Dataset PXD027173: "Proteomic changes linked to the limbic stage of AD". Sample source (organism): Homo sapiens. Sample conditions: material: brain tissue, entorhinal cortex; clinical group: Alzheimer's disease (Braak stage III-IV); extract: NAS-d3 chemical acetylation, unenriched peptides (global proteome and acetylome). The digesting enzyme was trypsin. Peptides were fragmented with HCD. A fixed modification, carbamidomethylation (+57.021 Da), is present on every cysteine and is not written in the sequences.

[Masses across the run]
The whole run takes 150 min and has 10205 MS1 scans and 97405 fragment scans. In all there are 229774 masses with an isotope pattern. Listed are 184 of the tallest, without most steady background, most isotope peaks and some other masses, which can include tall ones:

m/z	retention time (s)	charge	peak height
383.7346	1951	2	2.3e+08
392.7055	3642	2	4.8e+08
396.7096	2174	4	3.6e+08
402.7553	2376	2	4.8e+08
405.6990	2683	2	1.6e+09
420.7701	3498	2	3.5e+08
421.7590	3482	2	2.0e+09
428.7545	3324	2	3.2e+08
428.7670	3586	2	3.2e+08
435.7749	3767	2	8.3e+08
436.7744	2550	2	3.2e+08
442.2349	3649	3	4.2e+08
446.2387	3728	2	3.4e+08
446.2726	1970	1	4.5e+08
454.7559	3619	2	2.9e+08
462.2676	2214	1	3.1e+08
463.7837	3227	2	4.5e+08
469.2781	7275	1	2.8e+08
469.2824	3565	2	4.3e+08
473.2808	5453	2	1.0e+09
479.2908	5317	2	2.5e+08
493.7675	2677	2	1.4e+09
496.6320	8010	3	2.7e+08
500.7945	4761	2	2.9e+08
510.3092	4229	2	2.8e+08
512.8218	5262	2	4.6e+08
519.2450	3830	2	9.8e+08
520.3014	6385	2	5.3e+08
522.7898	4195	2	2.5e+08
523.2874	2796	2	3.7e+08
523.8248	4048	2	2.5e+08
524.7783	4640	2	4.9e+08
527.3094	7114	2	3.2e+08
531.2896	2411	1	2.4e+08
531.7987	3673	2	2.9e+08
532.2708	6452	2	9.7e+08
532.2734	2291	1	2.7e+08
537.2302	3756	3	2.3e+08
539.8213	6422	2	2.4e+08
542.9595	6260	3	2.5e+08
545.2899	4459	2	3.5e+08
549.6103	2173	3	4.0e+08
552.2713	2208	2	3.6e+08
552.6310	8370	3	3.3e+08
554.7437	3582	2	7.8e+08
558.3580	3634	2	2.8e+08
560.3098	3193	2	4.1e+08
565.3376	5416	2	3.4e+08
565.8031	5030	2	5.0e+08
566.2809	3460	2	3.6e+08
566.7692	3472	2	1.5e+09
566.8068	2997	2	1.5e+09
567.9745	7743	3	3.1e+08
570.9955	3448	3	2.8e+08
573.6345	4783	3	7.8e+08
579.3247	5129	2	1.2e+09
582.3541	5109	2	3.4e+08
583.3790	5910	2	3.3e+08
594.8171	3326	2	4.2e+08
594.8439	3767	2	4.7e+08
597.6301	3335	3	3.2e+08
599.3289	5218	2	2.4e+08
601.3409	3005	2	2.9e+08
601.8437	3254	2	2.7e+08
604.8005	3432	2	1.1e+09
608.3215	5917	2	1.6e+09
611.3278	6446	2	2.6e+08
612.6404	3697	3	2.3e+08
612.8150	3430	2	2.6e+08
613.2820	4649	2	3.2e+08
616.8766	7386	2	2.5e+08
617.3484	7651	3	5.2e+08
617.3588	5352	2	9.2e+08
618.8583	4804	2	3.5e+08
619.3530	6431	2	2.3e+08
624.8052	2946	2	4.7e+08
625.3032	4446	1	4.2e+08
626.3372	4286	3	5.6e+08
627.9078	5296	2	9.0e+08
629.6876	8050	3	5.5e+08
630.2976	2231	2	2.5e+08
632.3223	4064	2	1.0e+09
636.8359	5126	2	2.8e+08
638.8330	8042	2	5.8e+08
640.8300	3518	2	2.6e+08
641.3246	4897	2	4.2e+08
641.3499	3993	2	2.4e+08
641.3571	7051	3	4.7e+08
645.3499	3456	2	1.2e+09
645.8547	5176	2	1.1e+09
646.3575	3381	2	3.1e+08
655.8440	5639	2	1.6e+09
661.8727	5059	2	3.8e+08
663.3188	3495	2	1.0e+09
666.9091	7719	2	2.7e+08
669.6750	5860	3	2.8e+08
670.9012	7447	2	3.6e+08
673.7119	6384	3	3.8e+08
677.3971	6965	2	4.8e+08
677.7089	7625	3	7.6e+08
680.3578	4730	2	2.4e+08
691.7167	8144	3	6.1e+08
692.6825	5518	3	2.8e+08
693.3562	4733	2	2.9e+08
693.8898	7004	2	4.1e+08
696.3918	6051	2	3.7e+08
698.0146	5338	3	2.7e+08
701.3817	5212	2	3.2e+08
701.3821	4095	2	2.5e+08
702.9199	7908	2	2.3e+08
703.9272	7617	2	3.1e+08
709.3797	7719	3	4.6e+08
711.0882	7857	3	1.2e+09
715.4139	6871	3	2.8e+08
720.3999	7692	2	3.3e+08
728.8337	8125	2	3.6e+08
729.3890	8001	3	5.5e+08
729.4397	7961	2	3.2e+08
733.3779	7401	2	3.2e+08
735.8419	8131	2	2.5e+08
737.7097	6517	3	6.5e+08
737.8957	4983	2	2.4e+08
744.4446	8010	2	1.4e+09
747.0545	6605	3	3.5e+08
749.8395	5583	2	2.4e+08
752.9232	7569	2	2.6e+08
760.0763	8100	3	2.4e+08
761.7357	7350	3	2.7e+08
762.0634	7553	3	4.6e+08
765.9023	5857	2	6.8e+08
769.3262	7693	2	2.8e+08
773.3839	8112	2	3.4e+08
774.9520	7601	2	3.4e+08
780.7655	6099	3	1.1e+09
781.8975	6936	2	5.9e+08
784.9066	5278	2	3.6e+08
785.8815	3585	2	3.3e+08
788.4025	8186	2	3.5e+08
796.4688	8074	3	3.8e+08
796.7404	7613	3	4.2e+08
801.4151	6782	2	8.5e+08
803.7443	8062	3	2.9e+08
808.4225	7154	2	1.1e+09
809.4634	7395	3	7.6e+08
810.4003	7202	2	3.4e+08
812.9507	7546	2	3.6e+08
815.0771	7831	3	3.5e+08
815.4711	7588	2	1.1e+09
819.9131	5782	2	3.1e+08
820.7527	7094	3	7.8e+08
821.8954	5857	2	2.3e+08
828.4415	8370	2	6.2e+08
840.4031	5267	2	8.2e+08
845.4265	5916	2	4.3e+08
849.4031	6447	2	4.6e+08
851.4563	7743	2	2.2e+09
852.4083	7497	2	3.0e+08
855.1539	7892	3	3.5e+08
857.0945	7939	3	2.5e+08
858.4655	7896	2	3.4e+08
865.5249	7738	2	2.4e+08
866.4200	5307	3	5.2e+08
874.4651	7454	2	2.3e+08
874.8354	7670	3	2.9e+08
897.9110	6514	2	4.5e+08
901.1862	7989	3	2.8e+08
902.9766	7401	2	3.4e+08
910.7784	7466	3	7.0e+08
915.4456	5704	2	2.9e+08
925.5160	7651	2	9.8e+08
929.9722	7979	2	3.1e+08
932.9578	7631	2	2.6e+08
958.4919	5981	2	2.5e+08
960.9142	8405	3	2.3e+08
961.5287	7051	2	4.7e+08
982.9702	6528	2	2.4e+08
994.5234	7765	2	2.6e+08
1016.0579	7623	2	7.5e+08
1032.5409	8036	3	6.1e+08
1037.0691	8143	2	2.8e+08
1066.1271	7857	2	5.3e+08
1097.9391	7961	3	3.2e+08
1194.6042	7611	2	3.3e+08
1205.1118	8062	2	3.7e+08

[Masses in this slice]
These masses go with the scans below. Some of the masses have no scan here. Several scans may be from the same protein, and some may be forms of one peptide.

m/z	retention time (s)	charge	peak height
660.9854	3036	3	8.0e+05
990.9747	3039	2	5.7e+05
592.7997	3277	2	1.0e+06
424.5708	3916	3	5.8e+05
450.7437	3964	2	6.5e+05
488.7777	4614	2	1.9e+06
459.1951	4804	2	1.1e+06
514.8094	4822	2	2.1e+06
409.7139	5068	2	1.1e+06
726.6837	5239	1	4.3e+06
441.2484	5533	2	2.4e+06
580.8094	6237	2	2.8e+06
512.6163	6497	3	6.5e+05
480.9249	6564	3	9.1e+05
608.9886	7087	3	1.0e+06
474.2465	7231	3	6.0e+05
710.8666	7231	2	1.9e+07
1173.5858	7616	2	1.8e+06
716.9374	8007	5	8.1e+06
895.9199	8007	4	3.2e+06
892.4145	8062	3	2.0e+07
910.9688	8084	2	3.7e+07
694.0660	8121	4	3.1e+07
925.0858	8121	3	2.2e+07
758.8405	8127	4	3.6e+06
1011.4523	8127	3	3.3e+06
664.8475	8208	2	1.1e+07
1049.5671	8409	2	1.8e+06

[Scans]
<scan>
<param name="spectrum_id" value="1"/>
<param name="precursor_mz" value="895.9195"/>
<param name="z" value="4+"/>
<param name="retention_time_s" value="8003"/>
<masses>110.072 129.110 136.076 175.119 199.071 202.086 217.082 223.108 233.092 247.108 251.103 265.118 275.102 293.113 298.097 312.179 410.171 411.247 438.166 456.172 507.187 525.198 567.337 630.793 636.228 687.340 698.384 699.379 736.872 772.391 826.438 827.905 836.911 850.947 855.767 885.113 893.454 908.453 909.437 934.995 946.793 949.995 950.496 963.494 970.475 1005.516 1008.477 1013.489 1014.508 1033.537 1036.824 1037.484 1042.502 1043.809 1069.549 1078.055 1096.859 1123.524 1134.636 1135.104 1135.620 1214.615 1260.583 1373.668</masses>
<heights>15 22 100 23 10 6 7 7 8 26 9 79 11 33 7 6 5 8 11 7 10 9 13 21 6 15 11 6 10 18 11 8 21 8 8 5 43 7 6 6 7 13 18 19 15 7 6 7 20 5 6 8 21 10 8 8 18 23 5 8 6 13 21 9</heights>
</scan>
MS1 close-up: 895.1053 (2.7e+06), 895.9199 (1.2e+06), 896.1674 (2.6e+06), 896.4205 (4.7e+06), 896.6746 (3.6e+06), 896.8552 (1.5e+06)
First choice: EYYSEADASHCIQQILEAVLHCHQMGVVHR, confident, 99%
Source protein: Calcium/calmodulin-dependent protein kinase type II subunit alpha (CAMK2A, Q9UQM7) (or a close relative)
Peak assignments:
ion	m/z
y(1)	175.12
y(2)	312.18
y(3)	411.25
y(5)	567.34
y(7)	826.44
y(8)	963.49
y(9)	1123.52
y(10)	1260.58
y(10)++	630.79
y(11)	1373.67
y(11)++	687.34
y(12)++	736.87
y(13)++	772.39
y(14)++	836.91
y(15)++	893.45
y(16)++	950.00
y(18)++	1078.06
y(20)++	1214.62
y(21)+++	855.77
y(23)+++	908.45
y(24)+++	946.79
y(25)+++	970.48
y(26)+++	1013.49
y(27)+++	1042.50
y(28)+++	1096.86
b(2)	293.11
b(3)	456.17
y(14)-H2O++	827.91
y(17)-NH3++	1005.52
y(18)-NH3++	1069.55
b(2)-H2O	275.10
b(3)-H2O	438.17
b(4)-H2O	525.20
a(2)	265.12
int(SE-H2O)	199.07
int(SE)	217.08
int(YS-CO)	223.11
int(YS-H2O)	233.09
int(YS)	251.10
int(HC)	298.10
imm. H	110.07
imm. Y	136.08
y(16)++ isotope	950.50

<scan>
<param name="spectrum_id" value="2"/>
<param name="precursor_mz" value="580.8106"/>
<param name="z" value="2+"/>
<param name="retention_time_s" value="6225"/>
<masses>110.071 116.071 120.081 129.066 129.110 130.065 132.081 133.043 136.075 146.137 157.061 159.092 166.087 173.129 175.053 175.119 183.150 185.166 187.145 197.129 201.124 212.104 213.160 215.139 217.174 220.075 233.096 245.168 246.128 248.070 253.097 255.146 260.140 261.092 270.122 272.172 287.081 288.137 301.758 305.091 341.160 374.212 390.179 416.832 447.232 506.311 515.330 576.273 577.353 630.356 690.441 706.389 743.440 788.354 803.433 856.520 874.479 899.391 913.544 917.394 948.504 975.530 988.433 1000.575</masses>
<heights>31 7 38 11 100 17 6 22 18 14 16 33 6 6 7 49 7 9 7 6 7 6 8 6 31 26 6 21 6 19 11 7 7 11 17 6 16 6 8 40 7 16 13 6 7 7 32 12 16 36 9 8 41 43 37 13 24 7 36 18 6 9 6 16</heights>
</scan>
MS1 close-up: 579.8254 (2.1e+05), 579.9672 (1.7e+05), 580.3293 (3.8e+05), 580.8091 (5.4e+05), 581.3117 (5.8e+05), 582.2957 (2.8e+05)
First choice: CSGLIDNLIR, confident, 99%
Source protein: NADH dehydrogenase [ubiquinone] 1 subunit C2 (NDUFC2, O95298) (or a close relative)
Peak assignments:
ion	m/z
y(1)	175.12
y(4)	515.33
y(5)	630.36
y(6)	743.44
y(7)	856.52
y(8)	913.54
y(9)	1000.58
b(2)	248.07
b(3)	305.09
b(3)-H2O	287.08
a(1)	133.04
a(2)	220.08

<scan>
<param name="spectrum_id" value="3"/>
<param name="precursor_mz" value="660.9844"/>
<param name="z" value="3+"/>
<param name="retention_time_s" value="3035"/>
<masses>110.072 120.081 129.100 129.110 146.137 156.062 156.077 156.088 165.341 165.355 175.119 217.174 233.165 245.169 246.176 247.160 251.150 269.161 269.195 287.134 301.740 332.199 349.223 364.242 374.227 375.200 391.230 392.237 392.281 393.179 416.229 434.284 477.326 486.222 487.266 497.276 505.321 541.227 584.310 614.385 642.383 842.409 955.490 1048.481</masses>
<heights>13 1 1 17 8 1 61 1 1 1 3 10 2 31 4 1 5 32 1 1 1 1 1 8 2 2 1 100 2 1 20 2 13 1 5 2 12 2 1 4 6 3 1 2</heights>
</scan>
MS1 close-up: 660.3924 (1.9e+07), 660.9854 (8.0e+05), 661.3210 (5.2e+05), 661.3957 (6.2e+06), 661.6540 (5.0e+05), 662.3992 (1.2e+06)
First choice: ASQAQPADQELGSNSPPQR, probable, 90%
Source protein: Isoform 3 of Inactive dipeptidyl peptidase 10 (DPP10, Q8N608-3)
Peak assignments:
ion	m/z
y(1)	175.12
y(4)	497.28
y(5)	584.31
y(8)	842.41
y(9)	955.49
b(3)	287.13
b(5)	486.22

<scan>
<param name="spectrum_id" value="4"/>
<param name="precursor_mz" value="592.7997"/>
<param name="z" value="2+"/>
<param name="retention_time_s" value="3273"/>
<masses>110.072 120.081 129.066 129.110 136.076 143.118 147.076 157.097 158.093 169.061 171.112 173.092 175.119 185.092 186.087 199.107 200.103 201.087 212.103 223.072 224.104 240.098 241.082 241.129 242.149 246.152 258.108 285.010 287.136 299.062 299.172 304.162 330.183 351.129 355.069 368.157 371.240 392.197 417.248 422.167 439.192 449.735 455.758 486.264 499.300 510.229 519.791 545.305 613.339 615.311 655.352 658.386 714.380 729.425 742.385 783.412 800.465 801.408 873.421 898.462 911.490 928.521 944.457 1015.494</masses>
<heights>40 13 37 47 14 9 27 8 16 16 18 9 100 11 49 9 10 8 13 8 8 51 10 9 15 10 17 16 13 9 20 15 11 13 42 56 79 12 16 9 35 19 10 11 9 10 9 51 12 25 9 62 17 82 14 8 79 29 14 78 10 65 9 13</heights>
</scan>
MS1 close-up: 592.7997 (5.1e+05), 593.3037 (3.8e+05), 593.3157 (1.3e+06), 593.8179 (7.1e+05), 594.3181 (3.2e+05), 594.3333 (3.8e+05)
First choice: ANTPSVEDPVR, confident, 99%
Source protein: Phospholipid phosphatase-related protein type 4 (PLPPR4, Q7Z2D5)
Peak assignments:
ion	m/z
y(1)	175.12
y(3)	371.24
y(4)	486.26
y(5)	615.31
y(6)	714.38
y(7)	801.41
y(8)	898.46
y(8)++	449.74
b(2)	186.09
b(3)	287.14
b(2)-NH3	169.06
a(2)	158.09

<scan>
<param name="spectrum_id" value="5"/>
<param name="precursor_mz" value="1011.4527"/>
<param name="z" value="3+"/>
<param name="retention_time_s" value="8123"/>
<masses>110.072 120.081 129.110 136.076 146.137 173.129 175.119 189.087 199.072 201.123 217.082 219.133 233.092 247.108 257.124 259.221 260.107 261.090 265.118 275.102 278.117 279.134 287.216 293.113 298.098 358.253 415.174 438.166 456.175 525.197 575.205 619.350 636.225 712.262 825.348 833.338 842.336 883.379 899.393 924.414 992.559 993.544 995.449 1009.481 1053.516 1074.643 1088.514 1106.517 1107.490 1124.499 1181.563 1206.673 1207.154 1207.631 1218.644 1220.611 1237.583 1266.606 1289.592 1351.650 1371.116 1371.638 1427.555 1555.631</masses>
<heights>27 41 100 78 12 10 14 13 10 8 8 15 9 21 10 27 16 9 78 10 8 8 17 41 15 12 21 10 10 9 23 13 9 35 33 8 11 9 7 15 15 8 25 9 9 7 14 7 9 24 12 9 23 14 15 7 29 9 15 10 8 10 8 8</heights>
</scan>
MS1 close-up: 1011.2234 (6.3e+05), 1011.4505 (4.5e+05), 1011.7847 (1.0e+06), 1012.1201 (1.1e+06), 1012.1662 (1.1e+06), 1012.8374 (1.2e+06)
Relative to scan 1, this peptide measures about 548.31 Da lighter. The peaks in common include scan 1's b(2) and b(3). Moved by the same mass: scan 1's y(7) to 278.12 (y(2) here), y(8) to 415.17 (y(3) here), y(9) to 575.21 (y(4) here), y(10) to 712.26 (y(5) here), y(11) to 825.35 (y(6) here).
First choice: EYYSEADASHCIQQILEAVLHCHQM, probable, 90%
Source protein: Calcium/calmodulin-dependent protein kinase type II subunit alpha (CAMK2A, Q9UQM7) (or a close relative)
Peak assignments:
ion	m/z
y(2)	278.12
y(3)	415.17
y(4)	575.21
y(5)	712.26
y(6)	825.35
y(7)	924.41
y(8)	995.45
y(9)	1124.50
y(10)	1237.58
b(2)	293.11
b(3)	456.18
y(2)-H2O	260.11
y(2)-NH3	261.09
b(2)-H2O	275.10
b(3)-H2O	438.17
b(4)-H2O	525.20
a(2)	265.12
int(SE-CO)	189.09
int(SE-H2O)	199.07
int(SE)	217.08
int(QQ)	257.12
int(HC)	298.10
imm. H	110.07
imm. Y	136.08

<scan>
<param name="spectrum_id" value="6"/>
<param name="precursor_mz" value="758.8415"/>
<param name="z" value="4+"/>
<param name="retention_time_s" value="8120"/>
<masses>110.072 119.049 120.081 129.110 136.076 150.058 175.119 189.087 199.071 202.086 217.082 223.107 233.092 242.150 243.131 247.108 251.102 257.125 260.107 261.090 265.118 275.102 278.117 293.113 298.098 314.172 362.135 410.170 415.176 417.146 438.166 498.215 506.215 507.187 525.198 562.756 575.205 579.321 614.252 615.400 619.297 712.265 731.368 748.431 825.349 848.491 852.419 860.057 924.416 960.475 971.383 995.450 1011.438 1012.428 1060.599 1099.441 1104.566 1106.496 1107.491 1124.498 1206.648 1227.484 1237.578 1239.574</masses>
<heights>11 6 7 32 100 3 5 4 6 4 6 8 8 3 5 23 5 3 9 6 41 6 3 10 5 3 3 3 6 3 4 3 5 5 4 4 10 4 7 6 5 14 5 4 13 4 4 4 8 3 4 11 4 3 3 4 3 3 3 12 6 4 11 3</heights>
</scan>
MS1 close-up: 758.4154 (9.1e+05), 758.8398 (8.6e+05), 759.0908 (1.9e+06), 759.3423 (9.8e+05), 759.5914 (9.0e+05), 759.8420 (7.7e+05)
Same neutral mass as scan 5, in a different charge state and at about the same time. Recurring here: scan 5's y(3), y(4), y(5), y(6), y(7), y(8), y(9) and y(10).
First choice: EYYSEADASHCIQQILEAVLHCHQM, probable, 90%
Source protein: Calcium/calmodulin-dependent protein kinase type II subunit alpha (CAMK2A, Q9UQM7) (or a close relative)
Peak assignments:
ion	m/z
y(1)	150.06
y(2)	278.12
y(3)	415.18
y(4)	575.21
y(5)	712.27
y(6)	825.35
y(7)	924.42
y(8)	995.45
y(9)	1124.50
y(9)++	562.76
y(10)	1237.58
y(10)++	619.30
b(2)	293.11
y(2)-H2O	260.11
y(2)-NH3	261.09
y(9)-H2O	1106.50
b(2)-H2O	275.10
b(3)-H2O	438.17
b(4)-H2O	525.20
a(2)	265.12
int(SE-CO)	189.09
int(SE-H2O)	199.07
int(SE)	217.08
int(YS-CO)	223.11
int(YS-H2O)	233.09
int(IQ)	242.15
int(YS)	251.10
int(QQ)	257.13
int(HC)	298.10
int(LEA)	314.17
int(SHCI)	498.22
imm. H	110.07
imm. Y	136.08
y(9)-H2O isotope	1107.49

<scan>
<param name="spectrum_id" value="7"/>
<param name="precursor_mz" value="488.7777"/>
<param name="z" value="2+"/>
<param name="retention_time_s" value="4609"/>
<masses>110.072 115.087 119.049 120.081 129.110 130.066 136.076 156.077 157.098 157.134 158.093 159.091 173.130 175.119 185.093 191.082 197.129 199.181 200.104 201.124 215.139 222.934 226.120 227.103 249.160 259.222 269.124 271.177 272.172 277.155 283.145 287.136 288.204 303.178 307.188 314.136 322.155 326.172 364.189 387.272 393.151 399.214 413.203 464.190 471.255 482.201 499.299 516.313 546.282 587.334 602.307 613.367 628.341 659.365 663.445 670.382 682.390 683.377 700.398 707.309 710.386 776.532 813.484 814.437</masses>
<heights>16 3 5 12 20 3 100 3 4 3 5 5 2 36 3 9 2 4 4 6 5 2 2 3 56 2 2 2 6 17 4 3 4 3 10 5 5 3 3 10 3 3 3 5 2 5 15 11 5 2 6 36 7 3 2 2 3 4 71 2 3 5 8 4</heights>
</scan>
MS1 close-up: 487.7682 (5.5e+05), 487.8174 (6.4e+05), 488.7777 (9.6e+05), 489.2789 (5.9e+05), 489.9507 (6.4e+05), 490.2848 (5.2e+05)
First choice: YLSPEVLR, confident, 99%
Source protein: Calcium/calmodulin-dependent protein kinase type II subunit alpha (CAMK2A, Q9UQM7) (or a close relative)
Peak assignments:
ion	m/z
y(1)	175.12
y(2)	288.20
y(3)	387.27
y(4)	516.31
y(5)	613.37
y(5)++	307.19
y(6)	700.40
y(7)	813.48
b(2)	277.16
b(3)	364.19
y(1)-NH3	158.09
y(2)-NH3	271.18
y(6)-H2O	682.39
y(6)-NH3	683.38
a(2)	249.16
int(SP-CO)	157.10
int(LS-CO)	173.13
int(SP)	185.09
int(LS)	201.12
int(PE)	227.10
int(SPE)	314.14
int(PEV)	326.17
int(SPEV)	413.20
imm. Y	136.08

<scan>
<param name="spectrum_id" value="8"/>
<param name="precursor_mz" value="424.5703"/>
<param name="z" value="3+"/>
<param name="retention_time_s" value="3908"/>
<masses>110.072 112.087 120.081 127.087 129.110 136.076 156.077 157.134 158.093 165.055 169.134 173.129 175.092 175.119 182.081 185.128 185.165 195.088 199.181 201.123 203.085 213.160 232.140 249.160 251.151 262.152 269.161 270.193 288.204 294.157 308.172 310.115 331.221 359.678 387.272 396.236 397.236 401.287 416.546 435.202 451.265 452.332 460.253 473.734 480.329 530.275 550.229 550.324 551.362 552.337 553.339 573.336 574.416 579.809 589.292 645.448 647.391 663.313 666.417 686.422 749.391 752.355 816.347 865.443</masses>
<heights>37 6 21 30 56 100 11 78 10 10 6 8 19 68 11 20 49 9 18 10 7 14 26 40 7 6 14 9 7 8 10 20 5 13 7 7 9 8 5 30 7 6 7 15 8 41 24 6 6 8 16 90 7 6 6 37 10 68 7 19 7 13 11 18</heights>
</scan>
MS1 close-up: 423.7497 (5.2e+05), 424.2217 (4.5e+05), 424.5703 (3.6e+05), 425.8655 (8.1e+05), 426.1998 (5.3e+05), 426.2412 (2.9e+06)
First choice: LVLIDEEERR, confident, 99%
Source protein: Vacuolar protein sorting-associated protein 26B (VPS26B, Q4G0F5)
Peak assignments:
ion	m/z
y(1)	175.12
y(2)	331.22
y(5)++	359.68
y(7)++	473.73
y(8)++	530.28
y(9)++	579.81
b(2)	213.16
y(1)-NH3	158.09
y(6)-NH3	816.35
a(2)	185.17
imm. R-NH3	112.09

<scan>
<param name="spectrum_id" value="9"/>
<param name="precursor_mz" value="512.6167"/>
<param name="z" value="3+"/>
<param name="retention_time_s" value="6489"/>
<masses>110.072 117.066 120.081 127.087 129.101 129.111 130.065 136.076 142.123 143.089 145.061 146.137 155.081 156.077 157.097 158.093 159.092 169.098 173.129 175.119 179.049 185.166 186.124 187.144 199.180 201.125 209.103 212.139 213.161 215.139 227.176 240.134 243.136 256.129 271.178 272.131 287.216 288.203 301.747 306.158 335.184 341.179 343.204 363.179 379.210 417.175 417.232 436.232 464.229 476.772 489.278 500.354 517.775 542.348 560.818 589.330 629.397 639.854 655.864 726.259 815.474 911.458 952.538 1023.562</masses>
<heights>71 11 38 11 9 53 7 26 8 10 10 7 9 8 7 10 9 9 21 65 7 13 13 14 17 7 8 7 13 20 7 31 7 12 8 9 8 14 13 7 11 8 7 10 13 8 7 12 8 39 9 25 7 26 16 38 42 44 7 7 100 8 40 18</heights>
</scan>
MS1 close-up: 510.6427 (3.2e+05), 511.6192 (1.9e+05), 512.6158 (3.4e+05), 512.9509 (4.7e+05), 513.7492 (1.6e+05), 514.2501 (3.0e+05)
First choice: GSITGPAHWEVLLR, confident, 99%
Source protein: Deaminated glutathione amidase (NIT1, Q86X76)
Peak assignments:
ion	m/z
y(1)	175.12
y(2)	288.20
y(4)	500.35
y(5)	629.40
y(6)	815.47
y(7)	952.54
y(7)++	476.77
y(8)	1023.56
y(9)++	560.82
y(10)++	589.33
y(11)++	639.85
b(2)	145.06
y(1)-NH3	158.09
y(2)-NH3	271.18
b(3)-H2O	240.13
b(4)-H2O	341.18
a(2)	117.07
int(GP-CO)	127.09
int(GP)	155.08
int(PA)	169.10
int(SI-CO)	173.13
int(VL-CO)	185.17
int(IT-CO)	187.14
int(LL-CO)	199.18
int(SI)	201.13
int(AH)	209.10
int(VL)	213.16
int(IT)	215.14
int(LL)	227.18
int(TGP)	256.13
int(PAH)	306.16
int(GPAH)	363.18
imm. H	110.07
imm. W	159.09

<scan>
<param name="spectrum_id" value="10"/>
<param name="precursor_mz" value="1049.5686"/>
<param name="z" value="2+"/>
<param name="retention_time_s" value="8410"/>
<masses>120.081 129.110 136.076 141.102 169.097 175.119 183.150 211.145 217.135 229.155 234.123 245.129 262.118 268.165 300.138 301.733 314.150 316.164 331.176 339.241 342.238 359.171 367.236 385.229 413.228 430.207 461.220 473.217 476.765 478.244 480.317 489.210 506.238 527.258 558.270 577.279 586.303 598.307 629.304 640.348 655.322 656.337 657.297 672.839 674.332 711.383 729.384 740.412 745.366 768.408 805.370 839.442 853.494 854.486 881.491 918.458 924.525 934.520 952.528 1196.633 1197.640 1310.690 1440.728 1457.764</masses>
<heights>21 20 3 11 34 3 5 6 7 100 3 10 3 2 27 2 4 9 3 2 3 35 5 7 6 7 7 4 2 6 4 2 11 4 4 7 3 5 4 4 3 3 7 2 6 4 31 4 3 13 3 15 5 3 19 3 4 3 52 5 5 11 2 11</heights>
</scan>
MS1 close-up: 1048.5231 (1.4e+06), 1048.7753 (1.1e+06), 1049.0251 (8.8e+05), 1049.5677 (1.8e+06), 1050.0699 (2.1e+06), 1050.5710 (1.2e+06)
First choice: LPLGVCAGIAPFNFPAMIPL, confident, 99%
Source protein: Methylmalonate-semialdehyde/malonate-semialdehyde dehydrogenase [acylating], mitochondrial (ALDH6A1, Q02252)
Peak assignments:
ion	m/z
y(2)	229.16
y(3)	342.24
b(2)	211.15
b(5)	480.32
b(6)	640.35
b(7)	711.38
b(8)	768.41
b(9)	881.49
b(10)	952.53
b(13)	1310.69
b(14)	1457.76
b(10)-H2O	934.52
b(14)-NH3	1440.73
a(2)	183.15
a(8)	740.41
a(9)	853.49
int(AP-CO)	141.10
int(AP)	169.10
int(PF-CO)	217.14
int(FN-CO)	234.12
int(PF)	245.13
int(FN)	262.12
int(PLG)	268.17
int(PAM)	300.14
int(APF)	316.16
int(PFN)	359.17
int(PLGV)	367.24
int(APFN)	430.21
int(PFNF)	506.24
int(PFNFPA)	674.33
imm. F	120.08

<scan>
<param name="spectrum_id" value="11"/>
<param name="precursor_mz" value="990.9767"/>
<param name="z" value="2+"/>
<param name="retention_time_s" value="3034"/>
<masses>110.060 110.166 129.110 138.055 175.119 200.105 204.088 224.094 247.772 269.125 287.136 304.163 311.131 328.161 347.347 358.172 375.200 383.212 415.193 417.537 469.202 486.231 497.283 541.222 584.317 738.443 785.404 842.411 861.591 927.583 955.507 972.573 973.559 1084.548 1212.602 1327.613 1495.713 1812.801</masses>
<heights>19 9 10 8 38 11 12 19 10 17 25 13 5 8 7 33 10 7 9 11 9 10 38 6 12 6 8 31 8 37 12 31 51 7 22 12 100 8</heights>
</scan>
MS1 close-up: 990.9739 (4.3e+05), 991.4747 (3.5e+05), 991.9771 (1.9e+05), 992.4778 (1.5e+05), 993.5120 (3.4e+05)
Same neutral mass as scan 3, in a different charge state and at about the same time. Recurring here: scan 3's b(3), b(5), y(1), y(4), y(5), y(8) and y(9).
First choice: ASQAQPADQELGSNSPPQR, confident, 99%
Source protein: Isoform 3 of Inactive dipeptidyl peptidase 10 (DPP10, Q8N608-3)
Peak assignments:
ion	m/z
y(1)	175.12
y(4)	497.28
y(5)	584.32
y(8)	842.41
y(9)	955.51
y(10)	1084.55
y(11)	1212.60
y(12)	1327.61
y(14)	1495.71
b(3)	287.14
b(4)	358.17
b(5)	486.23
b(3)-H2O	269.13
b(5)-NH3	469.20
int(QA)	200.11
int(QAQ)	328.16
int(SQAQ)	415.19
int(PADQE)	541.22

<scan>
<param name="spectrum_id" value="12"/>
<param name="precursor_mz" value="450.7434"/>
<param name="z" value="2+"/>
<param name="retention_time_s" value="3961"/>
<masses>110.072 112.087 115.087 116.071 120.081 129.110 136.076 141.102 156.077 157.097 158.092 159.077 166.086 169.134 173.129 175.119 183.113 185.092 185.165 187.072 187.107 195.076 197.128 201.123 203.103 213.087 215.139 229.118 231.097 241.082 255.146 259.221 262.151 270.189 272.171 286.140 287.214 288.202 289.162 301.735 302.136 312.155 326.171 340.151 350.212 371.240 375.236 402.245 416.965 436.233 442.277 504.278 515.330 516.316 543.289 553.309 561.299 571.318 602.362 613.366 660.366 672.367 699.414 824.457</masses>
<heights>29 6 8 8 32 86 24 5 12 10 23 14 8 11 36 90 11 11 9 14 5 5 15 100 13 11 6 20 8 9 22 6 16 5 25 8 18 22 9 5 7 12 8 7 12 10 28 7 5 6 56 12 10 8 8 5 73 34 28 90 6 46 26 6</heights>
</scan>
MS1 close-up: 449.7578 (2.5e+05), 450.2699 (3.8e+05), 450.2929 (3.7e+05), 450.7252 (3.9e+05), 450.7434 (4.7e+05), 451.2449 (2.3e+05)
First choice: DLTEAVPR, confident, 99%
Source protein: Myotubularin (MTM1, Q13496)
Peak assignments:
ion	m/z
y(1)	175.12
y(2)	272.17
y(3)	371.24
y(4)	442.28
y(5)	571.32
y(6)	672.37
b(2)	229.12
y(1)-NH3	158.09
y(2)-NH3	255.15
y(5)-H2O	553.31
b(3)-H2O	312.16
a(2)	201.12
int(TEA)	302.14
imm. R-NH3	112.09

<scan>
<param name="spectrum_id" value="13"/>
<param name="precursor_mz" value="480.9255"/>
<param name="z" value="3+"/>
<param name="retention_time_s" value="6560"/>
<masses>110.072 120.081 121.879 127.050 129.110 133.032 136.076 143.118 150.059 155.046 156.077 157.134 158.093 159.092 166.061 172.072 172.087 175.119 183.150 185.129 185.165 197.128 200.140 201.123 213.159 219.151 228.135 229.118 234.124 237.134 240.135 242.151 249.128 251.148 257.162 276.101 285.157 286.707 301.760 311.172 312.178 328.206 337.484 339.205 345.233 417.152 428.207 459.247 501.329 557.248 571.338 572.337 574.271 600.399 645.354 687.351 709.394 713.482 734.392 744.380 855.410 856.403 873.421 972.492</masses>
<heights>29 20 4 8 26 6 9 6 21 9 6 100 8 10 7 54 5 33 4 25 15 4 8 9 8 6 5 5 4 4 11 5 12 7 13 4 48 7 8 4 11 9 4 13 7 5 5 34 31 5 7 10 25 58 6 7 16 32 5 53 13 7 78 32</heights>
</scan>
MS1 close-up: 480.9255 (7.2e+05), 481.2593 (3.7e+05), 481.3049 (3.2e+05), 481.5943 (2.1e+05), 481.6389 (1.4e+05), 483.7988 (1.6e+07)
First choice: ALGNLVEGLDFHR, confident, 99%
Source protein: Calcium/calmodulin-dependent protein kinase type II subunit alpha (CAMK2A, Q9UQM7)
Peak assignments:
ion	m/z
y(1)	175.12
y(2)	312.18
y(3)	459.25
y(4)	574.27
y(6)	744.38
y(7)	873.42
y(8)	972.49
b(2)	185.13
b(3)	242.15
y(1)-NH3	158.09
y(4)-NH3	557.25
y(7)-H2O	855.41
y(7)-NH3	856.40
y(7)-H2O++	428.21
a(2)	157.13
int(GN)	172.07
int(LV-CO)	185.17
int(NL-CO)	200.14
int(VE-CO)	201.12
int(LV)	213.16
int(NL)	228.14
int(VE)	229.12
int(LGN)	285.16
imm. H	110.07
imm. F	120.08

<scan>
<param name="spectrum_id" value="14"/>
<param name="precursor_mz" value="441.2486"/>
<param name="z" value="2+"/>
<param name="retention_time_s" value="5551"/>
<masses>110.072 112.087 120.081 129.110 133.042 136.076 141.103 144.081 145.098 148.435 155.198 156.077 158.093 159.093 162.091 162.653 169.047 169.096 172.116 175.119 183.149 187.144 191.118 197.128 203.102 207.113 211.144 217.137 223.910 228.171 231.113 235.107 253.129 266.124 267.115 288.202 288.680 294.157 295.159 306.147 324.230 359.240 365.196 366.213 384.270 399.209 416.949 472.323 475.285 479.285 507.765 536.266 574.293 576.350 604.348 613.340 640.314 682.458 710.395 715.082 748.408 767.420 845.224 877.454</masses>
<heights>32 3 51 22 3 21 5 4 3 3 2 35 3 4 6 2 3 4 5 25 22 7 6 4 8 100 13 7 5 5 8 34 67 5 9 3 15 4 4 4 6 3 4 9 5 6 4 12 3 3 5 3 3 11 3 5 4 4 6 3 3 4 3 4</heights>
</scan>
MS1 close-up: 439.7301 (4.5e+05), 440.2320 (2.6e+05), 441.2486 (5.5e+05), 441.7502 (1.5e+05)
First choice: no confident match

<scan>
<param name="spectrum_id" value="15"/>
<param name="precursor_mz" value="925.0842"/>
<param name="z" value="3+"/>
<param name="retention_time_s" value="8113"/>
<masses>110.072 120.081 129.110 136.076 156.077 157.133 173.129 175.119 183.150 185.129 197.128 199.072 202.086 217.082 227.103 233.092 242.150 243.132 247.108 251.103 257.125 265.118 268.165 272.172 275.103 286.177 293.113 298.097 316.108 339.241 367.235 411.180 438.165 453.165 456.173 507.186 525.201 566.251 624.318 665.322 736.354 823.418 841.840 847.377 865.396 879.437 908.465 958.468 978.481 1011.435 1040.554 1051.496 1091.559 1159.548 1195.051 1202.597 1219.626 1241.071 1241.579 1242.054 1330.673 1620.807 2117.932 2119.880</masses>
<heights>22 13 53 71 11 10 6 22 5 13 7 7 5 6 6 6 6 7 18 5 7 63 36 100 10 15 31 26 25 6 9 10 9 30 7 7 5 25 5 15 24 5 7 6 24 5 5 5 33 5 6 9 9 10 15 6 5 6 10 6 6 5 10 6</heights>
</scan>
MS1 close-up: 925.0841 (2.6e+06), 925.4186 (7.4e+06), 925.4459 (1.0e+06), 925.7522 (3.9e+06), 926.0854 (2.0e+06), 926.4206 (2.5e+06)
Against scan 5, this peptide measures about 259.11 Da lighter. Recurring here: that scan's b(2) and b(3). Moved by the same mass: that scan's y(4) to 316.11 (y(2) here), y(5) to 453.17 (y(3) here), y(6) to 566.25 (y(4) here), y(7) to 665.32 (y(5) here), y(8) to 736.35 (y(6) here).
First choice: EYYSEADASHCIQQILEAVLHCH, confident, 99%
Source protein: Calcium/calmodulin-dependent protein kinase type II subunit alpha (CAMK2A, Q9UQM7) (or a close relative)
Peak assignments:
ion	m/z
y(1)	156.08
y(2)	316.11
y(3)	453.17
y(4)	566.25
y(5)	665.32
y(6)	736.35
y(7)	865.40
y(8)	978.48
y(9)	1091.56
y(10)	1219.63
y(13)	1620.81
y(14)++	879.44
y(16)++	958.47
y(18)++	1051.50
y(20)++	1159.55
y(21)++	1241.07
b(2)	293.11
b(3)	456.17
b(14)++	841.84
y(2)-H2O	298.10
y(7)-H2O	847.38
y(10)-NH3	1202.60
y(11)-NH3	1330.67
b(2)-H2O	275.10
b(3)-H2O	438.17
b(4)-H2O	525.20
a(2)	265.12
int(SE-H2O)	199.07
int(SE)	217.08
int(YS-H2O)	233.09
int(IQ)	242.15
int(LE)	243.13
int(YS)	251.10
int(QQ)	257.13
int(HCI)	411.18
imm. H	110.07
imm. Y	136.08
y(21)++ isotope	1241.58

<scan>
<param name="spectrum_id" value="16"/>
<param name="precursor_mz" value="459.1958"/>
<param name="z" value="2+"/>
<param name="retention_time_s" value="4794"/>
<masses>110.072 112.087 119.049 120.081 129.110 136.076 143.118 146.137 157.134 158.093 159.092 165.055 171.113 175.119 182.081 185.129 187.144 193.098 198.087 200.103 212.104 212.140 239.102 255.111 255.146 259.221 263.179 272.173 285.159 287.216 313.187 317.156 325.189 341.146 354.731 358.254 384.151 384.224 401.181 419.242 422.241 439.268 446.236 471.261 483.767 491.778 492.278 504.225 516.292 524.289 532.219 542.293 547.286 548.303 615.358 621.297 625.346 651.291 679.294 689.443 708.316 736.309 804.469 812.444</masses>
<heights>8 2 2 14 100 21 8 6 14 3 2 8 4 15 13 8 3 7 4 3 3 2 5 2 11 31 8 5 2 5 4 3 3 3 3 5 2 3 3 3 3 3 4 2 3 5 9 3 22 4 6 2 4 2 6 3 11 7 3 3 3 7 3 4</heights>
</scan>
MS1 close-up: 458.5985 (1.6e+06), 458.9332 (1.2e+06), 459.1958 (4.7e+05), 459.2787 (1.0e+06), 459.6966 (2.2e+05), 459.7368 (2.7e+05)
First choice: DREMFGY, unlikely, 35% or other, likely, 65%
Source protein: NADH dehydrogenase [ubiquinone] 1 subunit C2 (NDUFC2, O95298) (or a close relative), if the peptide is right
Peak assignments:
ion	m/z
y(1)	182.08
y(2)	239.10
b(3)	401.18
b(4)	532.22
b(5)	679.29
b(6)	736.31
b(2)-NH3	255.11
b(3)-NH3	384.15
a(4)	504.23
a(5)	651.29
a(6)	708.32
imm. R-NH3	112.09
imm. F	120.08
imm. Y	136.08

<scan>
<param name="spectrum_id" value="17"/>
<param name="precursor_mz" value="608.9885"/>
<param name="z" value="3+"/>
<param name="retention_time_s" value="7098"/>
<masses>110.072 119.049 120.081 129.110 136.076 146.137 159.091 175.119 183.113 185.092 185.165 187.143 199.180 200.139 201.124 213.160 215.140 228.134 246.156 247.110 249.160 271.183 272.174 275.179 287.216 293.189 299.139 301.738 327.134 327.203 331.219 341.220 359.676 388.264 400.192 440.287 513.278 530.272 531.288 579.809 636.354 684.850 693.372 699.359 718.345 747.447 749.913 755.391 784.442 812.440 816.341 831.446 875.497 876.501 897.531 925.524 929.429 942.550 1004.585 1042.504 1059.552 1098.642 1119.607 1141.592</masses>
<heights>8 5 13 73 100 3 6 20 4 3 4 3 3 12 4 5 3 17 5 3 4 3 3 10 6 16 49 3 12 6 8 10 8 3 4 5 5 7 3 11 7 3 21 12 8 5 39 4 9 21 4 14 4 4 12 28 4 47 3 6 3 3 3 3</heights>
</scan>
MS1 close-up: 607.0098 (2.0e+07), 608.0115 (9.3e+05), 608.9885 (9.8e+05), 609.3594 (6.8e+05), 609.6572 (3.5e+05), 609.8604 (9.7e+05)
Relative to scan 8, this peptide measures about 553.25 Da heavier. The peaks in common include that scan's y(1), y(2), y(5)++, y(8)++ and y(9)++.
First choice: YYLNLVLIDEEERR, confident, 99%
Source protein: Vacuolar protein sorting-associated protein 26B (VPS26B, Q4G0F5)
Peak assignments:
ion	m/z
y(1)	175.12
y(2)	331.22
y(5)	718.35
y(5)++	359.68
y(8)	1059.55
y(8)++	530.27
y(9)++	579.81
y(10)++	636.35
y(11)++	693.37
y(12)++	749.91
y(13)++	831.45
b(2)	327.13
y(6)-NH3	816.34
y(7)-NH3	929.43
y(8)-NH3	1042.50
y(9)-NH3	1141.59
y(11)-NH3++	684.85
a(2)	299.14
int(LV-CO)	185.17
int(LN-CO)	200.14
int(LV)	213.16
int(LN)	228.13
int(NLV)	327.20
int(LNL)	341.22
int(LNLV)	440.29
imm. Y	136.08

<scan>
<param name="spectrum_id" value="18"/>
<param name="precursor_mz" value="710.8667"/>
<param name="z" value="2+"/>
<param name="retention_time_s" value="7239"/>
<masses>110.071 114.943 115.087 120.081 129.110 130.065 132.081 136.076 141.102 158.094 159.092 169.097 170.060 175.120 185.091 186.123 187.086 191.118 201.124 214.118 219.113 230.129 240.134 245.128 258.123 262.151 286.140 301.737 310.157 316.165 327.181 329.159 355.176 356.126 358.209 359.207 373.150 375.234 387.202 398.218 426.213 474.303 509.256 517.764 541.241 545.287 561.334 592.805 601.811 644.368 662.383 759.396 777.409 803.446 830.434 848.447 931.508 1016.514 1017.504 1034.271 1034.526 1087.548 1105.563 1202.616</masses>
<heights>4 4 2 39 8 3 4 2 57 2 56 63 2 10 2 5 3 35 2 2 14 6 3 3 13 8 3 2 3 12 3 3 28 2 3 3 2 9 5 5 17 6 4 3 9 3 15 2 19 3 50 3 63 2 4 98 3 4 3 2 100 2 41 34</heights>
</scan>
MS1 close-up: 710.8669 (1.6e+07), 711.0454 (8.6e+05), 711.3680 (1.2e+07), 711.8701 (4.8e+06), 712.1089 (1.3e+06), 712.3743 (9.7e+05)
First choice: AFPAWADTSVLSR, confident, 99%
Source protein: Methylmalonate-semialdehyde/malonate-semialdehyde dehydrogenase [acylating], mitochondrial (ALDH6A1, Q02252)
Peak assignments:
ion	m/z
y(1)	175.12
y(2)	262.15
y(3)	375.23
y(4)	474.30
y(5)	561.33
y(6)	662.38
y(7)	777.41
y(8)	848.45
y(9)	1034.53
y(9)++	517.76
y(10)	1105.56
y(11)	1202.62
y(11)++	601.81
b(2)	219.11
b(3)	316.17
b(4)	387.20
y(1)-NH3	158.09
y(2)-NH3	245.13
y(3)-NH3	358.21
y(6)-H2O	644.37
y(7)-H2O	759.40
y(8)-H2O	830.43
y(9)-H2O	1016.51
y(9)-NH3	1017.50
y(9)-NH3++	509.26
y(10)-H2O	1087.55
y(11)-H2O++	592.81
a(2)	191.12
a(4)	359.21
int(PA-CO)	141.10
int(PA)	169.10
int(LS)	201.12
int(AW-CO)	230.13
int(AW)	258.12
int(AWA)	329.16
int(PAW)	355.18
int(WAD)	373.15
int(PAWA)	426.21
int(PAWAD)	541.24
imm. F	120.08
imm. W	159.09

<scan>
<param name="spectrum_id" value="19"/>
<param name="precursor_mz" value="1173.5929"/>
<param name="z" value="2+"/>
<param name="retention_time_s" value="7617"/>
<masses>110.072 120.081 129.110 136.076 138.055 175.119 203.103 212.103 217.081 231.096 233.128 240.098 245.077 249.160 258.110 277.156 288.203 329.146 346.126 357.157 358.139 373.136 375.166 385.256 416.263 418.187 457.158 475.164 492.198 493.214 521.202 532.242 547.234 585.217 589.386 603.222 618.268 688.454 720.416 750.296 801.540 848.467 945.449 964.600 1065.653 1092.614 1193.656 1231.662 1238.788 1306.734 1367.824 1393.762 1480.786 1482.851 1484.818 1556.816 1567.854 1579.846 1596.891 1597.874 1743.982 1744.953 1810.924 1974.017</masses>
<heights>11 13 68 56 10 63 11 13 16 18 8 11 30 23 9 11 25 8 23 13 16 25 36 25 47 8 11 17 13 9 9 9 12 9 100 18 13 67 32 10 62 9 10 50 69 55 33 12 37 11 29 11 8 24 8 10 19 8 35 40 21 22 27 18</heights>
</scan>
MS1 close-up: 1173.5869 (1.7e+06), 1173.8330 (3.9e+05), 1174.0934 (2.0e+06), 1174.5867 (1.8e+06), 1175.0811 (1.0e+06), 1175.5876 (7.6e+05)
First choice: no peptide assigned

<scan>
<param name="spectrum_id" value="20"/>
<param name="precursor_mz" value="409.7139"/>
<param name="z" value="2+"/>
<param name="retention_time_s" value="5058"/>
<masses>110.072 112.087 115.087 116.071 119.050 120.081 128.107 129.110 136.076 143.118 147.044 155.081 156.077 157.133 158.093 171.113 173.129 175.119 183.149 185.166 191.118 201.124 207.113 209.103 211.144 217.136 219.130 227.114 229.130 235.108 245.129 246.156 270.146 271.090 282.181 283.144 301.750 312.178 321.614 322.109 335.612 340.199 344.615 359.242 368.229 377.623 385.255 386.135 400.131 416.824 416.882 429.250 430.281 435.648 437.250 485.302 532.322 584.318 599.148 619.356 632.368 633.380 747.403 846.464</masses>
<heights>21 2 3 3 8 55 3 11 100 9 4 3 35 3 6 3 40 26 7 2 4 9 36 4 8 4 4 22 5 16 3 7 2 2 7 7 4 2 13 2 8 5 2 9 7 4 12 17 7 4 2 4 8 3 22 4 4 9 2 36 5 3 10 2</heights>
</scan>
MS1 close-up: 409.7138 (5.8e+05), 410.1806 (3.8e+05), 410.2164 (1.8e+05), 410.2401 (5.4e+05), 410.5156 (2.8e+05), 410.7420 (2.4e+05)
First choice: YAFPLAH, confident, 98%
Source protein: Myotubularin (MTM1, Q13496)
Peak assignments:
ion	m/z
y(1)	156.08
y(2)	227.11
y(3)	340.20
y(4)	437.25
y(4)++	219.13
y(5)	584.32
b(2)	235.11
y(2)-H2O	209.10
a(2)	207.11
int(PL-CO)	183.15
int(PL)	211.14
int(FP-CO)	217.14
int(FP)	245.13
int(PLA)	282.18
int(AFPL)	429.25
imm. H	110.07
imm. F	120.08
imm. Y	136.08

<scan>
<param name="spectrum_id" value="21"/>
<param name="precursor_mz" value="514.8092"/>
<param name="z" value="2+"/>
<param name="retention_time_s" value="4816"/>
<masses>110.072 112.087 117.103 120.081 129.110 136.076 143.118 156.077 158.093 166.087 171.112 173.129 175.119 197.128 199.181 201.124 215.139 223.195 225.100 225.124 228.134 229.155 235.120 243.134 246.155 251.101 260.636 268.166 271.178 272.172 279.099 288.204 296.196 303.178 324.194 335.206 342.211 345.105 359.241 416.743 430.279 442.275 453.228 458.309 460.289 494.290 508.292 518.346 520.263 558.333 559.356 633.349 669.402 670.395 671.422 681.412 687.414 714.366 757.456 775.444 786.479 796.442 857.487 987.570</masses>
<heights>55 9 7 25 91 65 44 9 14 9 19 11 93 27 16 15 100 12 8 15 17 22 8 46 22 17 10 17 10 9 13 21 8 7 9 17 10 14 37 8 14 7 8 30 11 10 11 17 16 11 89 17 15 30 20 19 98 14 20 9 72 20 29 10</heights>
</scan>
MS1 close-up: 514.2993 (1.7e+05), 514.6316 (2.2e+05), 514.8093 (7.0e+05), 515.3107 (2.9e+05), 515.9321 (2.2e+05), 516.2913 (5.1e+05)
First choice: ELVQTVLAR, confident, 99%
Source protein: AP-1 complex subunit sigma-2 (AP1S2, P56377)
Peak assignments:
ion	m/z
y(1)	175.12
y(2)	246.16
y(3)	359.24
y(4)	458.31
y(5)	559.36
y(6)	687.41
y(7)	786.48
b(2)	243.13
y(1)-NH3	158.09
y(3)-NH3	342.21
y(5)-H2O++	271.18
y(6)-H2O	669.40
y(6)-NH3	670.40
y(6)-H2O++	335.21
b(2)-H2O	225.12
b(3)-H2O	324.19
b(4)-NH3	453.23
a(2)	215.14
int(TV-CO)	173.13
int(TV)	201.12
int(VQ)	228.13
imm. R-NH3	112.09

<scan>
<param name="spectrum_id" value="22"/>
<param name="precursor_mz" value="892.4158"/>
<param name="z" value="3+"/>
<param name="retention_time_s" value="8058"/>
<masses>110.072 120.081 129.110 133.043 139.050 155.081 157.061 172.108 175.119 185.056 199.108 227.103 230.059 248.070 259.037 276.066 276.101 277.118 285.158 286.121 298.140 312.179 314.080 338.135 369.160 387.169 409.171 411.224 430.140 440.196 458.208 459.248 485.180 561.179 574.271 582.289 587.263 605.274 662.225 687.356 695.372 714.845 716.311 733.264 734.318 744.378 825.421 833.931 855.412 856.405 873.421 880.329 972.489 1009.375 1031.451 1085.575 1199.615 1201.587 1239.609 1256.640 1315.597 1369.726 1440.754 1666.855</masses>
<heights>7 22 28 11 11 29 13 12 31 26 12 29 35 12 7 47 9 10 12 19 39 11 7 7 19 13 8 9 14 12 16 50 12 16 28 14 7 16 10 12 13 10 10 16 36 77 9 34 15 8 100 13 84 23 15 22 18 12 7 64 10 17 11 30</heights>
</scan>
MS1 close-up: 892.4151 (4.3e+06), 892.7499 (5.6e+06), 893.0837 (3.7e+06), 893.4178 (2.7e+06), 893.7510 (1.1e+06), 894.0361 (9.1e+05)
Relative to scan 13, this peptide measures about 1234.47 Da heavier. Shared peaks include that scan's y(1), y(2), y(3), y(4), y(6), y(7) and y(8).
First choice: CDPGMTAFEPEALGNLVEGLDFHR, confident, 99%
Source protein: Calcium/calmodulin-dependent protein kinase type II subunit alpha (CAMK2A, Q9UQM7)
Peak assignments:
ion	m/z
y(1)	175.12
y(2)	312.18
y(3)	459.25
y(4)	574.27
y(5)	687.36
y(6)	744.38
y(7)	873.42
y(8)	972.49
y(9)	1085.58
y(10)	1199.62
y(11)	1256.64
y(12)	1369.73
y(13)	1440.75
y(15)	1666.86
y(15)++	833.93
b(2)	276.07
b(4)	430.14
b(5)	561.18
b(6)	662.23
b(7)	733.26
b(8)	880.33
b(9)	1009.38
y(7)-H2O	855.41
y(11)-NH3	1239.61
y(15)-NH3++	825.42
a(1)	133.04
a(2)	248.07
int(PG)	155.08
int(EP-CO)	199.11
int(EP)	227.10
int(FE)	277.12
int(LGN)	285.16
int(PGM)	286.12
int(PEA)	298.14
int(PGMT)	387.17
int(PEAL)	411.22
int(PGMTA)	458.21
int(PEALGN)	582.29
int(PGMTAF)	605.27
imm. H	110.07
imm. F	120.08

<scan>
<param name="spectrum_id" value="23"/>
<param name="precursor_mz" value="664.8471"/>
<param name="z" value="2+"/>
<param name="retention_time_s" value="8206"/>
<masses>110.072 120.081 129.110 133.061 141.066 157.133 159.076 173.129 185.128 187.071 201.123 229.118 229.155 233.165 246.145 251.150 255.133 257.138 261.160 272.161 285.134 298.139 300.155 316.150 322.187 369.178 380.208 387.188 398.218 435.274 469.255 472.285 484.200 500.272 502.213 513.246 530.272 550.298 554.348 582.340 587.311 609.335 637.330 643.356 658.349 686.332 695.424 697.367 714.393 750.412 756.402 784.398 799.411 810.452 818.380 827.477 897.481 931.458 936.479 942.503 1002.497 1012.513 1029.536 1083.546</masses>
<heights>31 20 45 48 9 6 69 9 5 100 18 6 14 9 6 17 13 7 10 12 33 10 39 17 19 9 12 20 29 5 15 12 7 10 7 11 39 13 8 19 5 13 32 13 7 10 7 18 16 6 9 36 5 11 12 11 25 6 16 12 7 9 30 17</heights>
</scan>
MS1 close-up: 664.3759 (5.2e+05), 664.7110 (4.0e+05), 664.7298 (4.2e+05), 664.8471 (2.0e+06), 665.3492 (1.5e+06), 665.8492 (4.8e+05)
First choice: DALSDLALHFLN, confident, 99%
Source protein: T-complex protein 1 subunit delta (CCT4, P50991)
Peak assignments:
ion	m/z
y(1)	133.06
y(2)	246.15
y(4)	530.27
y(5)	643.36
y(6)	714.39
y(7)	827.48
y(8)	942.50
y(9)	1029.54
b(2)	187.07
b(3)	300.16
b(4)	387.19
b(5)	502.21
b(7)	686.33
b(8)	799.41
b(9)	936.48
b(10)	1083.55
y(2)-NH3	229.12
y(4)-NH3	513.25
y(6)-NH3	697.37
y(7)-NH3	810.45
y(9)-NH3	1012.51
b(4)-H2O	369.18
b(5)-H2O	484.20
a(2)	159.08
a(3)	272.16
int(AL-CO)	157.13
int(LS-CO)	173.13
int(AL)	185.13
int(LS)	201.12
int(FL-CO)	233.17
int(LH)	251.15
int(HF-CO)	257.14
int(FL)	261.16
int(HF)	285.13
int(LSD-H2O)	298.14
int(LSD)	316.15
int(ALH)	322.19
int(LHF)	398.22
int(LALH)	435.27
int(ALHF)	469.26
imm. H	110.07
imm. F	120.08

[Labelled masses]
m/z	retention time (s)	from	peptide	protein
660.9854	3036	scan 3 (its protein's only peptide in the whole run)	ASQAQPADQELGSNSPPQR	DPP10 (rests on one peptide)
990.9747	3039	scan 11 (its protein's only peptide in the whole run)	ASQAQPADQELGSNSPPQR	DPP10 (rests on one peptide)
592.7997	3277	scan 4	ANTPSVEDPVR	PLPPR4
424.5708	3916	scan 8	LVLIDEEERR	VPS26B
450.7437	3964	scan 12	DLTEAVPR	MTM1
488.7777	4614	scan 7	YLSPEVLR	CAMK2A (or a close relative)
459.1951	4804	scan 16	DREMFGY (only a guess)	NDUFC2 (or a close relative), if the peptide is right
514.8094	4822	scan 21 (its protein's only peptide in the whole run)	ELVQTVLAR	AP1S2 (rests on one peptide)
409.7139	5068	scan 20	YAFPLAH	MTM1
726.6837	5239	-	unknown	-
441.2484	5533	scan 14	unknown	-
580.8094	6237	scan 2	CSGLIDNLIR	NDUFC2 (or a close relative)
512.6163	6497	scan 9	GSITGPAHWEVLLR	NIT1
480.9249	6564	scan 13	ALGNLVEGLDFHR	CAMK2A
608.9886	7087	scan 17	YYLNLVLIDEEERR	VPS26B
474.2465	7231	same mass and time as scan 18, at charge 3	AFPAWADTSVLSR	ALDH6A1
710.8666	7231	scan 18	AFPAWADTSVLSR	ALDH6A1
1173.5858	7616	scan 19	unknown	-
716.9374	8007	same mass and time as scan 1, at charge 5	EYYSEADASHCIQQILEAVLHCHQMGVVHR	CAMK2A (or a close relative)
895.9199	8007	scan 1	EYYSEADASHCIQQILEAVLHCHQMGVVHR	CAMK2A (or a close relative)
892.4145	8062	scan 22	CDPGMTAFEPEALGNLVEGLDFHR	CAMK2A
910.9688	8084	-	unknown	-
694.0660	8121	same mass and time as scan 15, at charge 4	EYYSEADASHCIQQILEAVLHCH	CAMK2A (or a close relative)
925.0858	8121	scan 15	EYYSEADASHCIQQILEAVLHCH	CAMK2A (or a close relative)
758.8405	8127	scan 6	EYYSEADASHCIQQILEAVLHCHQM	CAMK2A (or a close relative)
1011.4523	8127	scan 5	EYYSEADASHCIQQILEAVLHCHQM	CAMK2A (or a close relative)
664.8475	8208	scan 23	DALSDLALHFLN	CCT4
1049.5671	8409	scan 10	LPLGVCAGIAPFNFPAMIPL	ALDH6A1

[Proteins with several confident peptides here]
- Scans 1, 5, 6, 7, 13, 15 and 22: 6 peptides of Calcium/calmodulin-dependent protein kinase type II subunit alpha (CAMK2A, Q9UQM7). These scans cover residues 105-134, 179-186 and 373-396 of its 478 residues. 4 of the peptides could also come from a close relative.
- Scans 8 and 17: 2 peptides of Vacuolar protein sorting-associated protein 26B (VPS26B, Q4G0F5). These scans cover residues 270-283 of its 336 residues.
- Scans 10 and 18: 2 peptides of Methylmalonate-semialdehyde/malonate-semialdehyde dehydrogenase [acylating], mitochondrial (ALDH6A1, Q02252). These scans cover residues 89-101 and 174-193 of its 535 residues.
- Scans 12 and 20: 2 peptides of Myotubularin (MTM1, Q13496). These scans cover residues 30-37 and 140-146 of its 603 residues.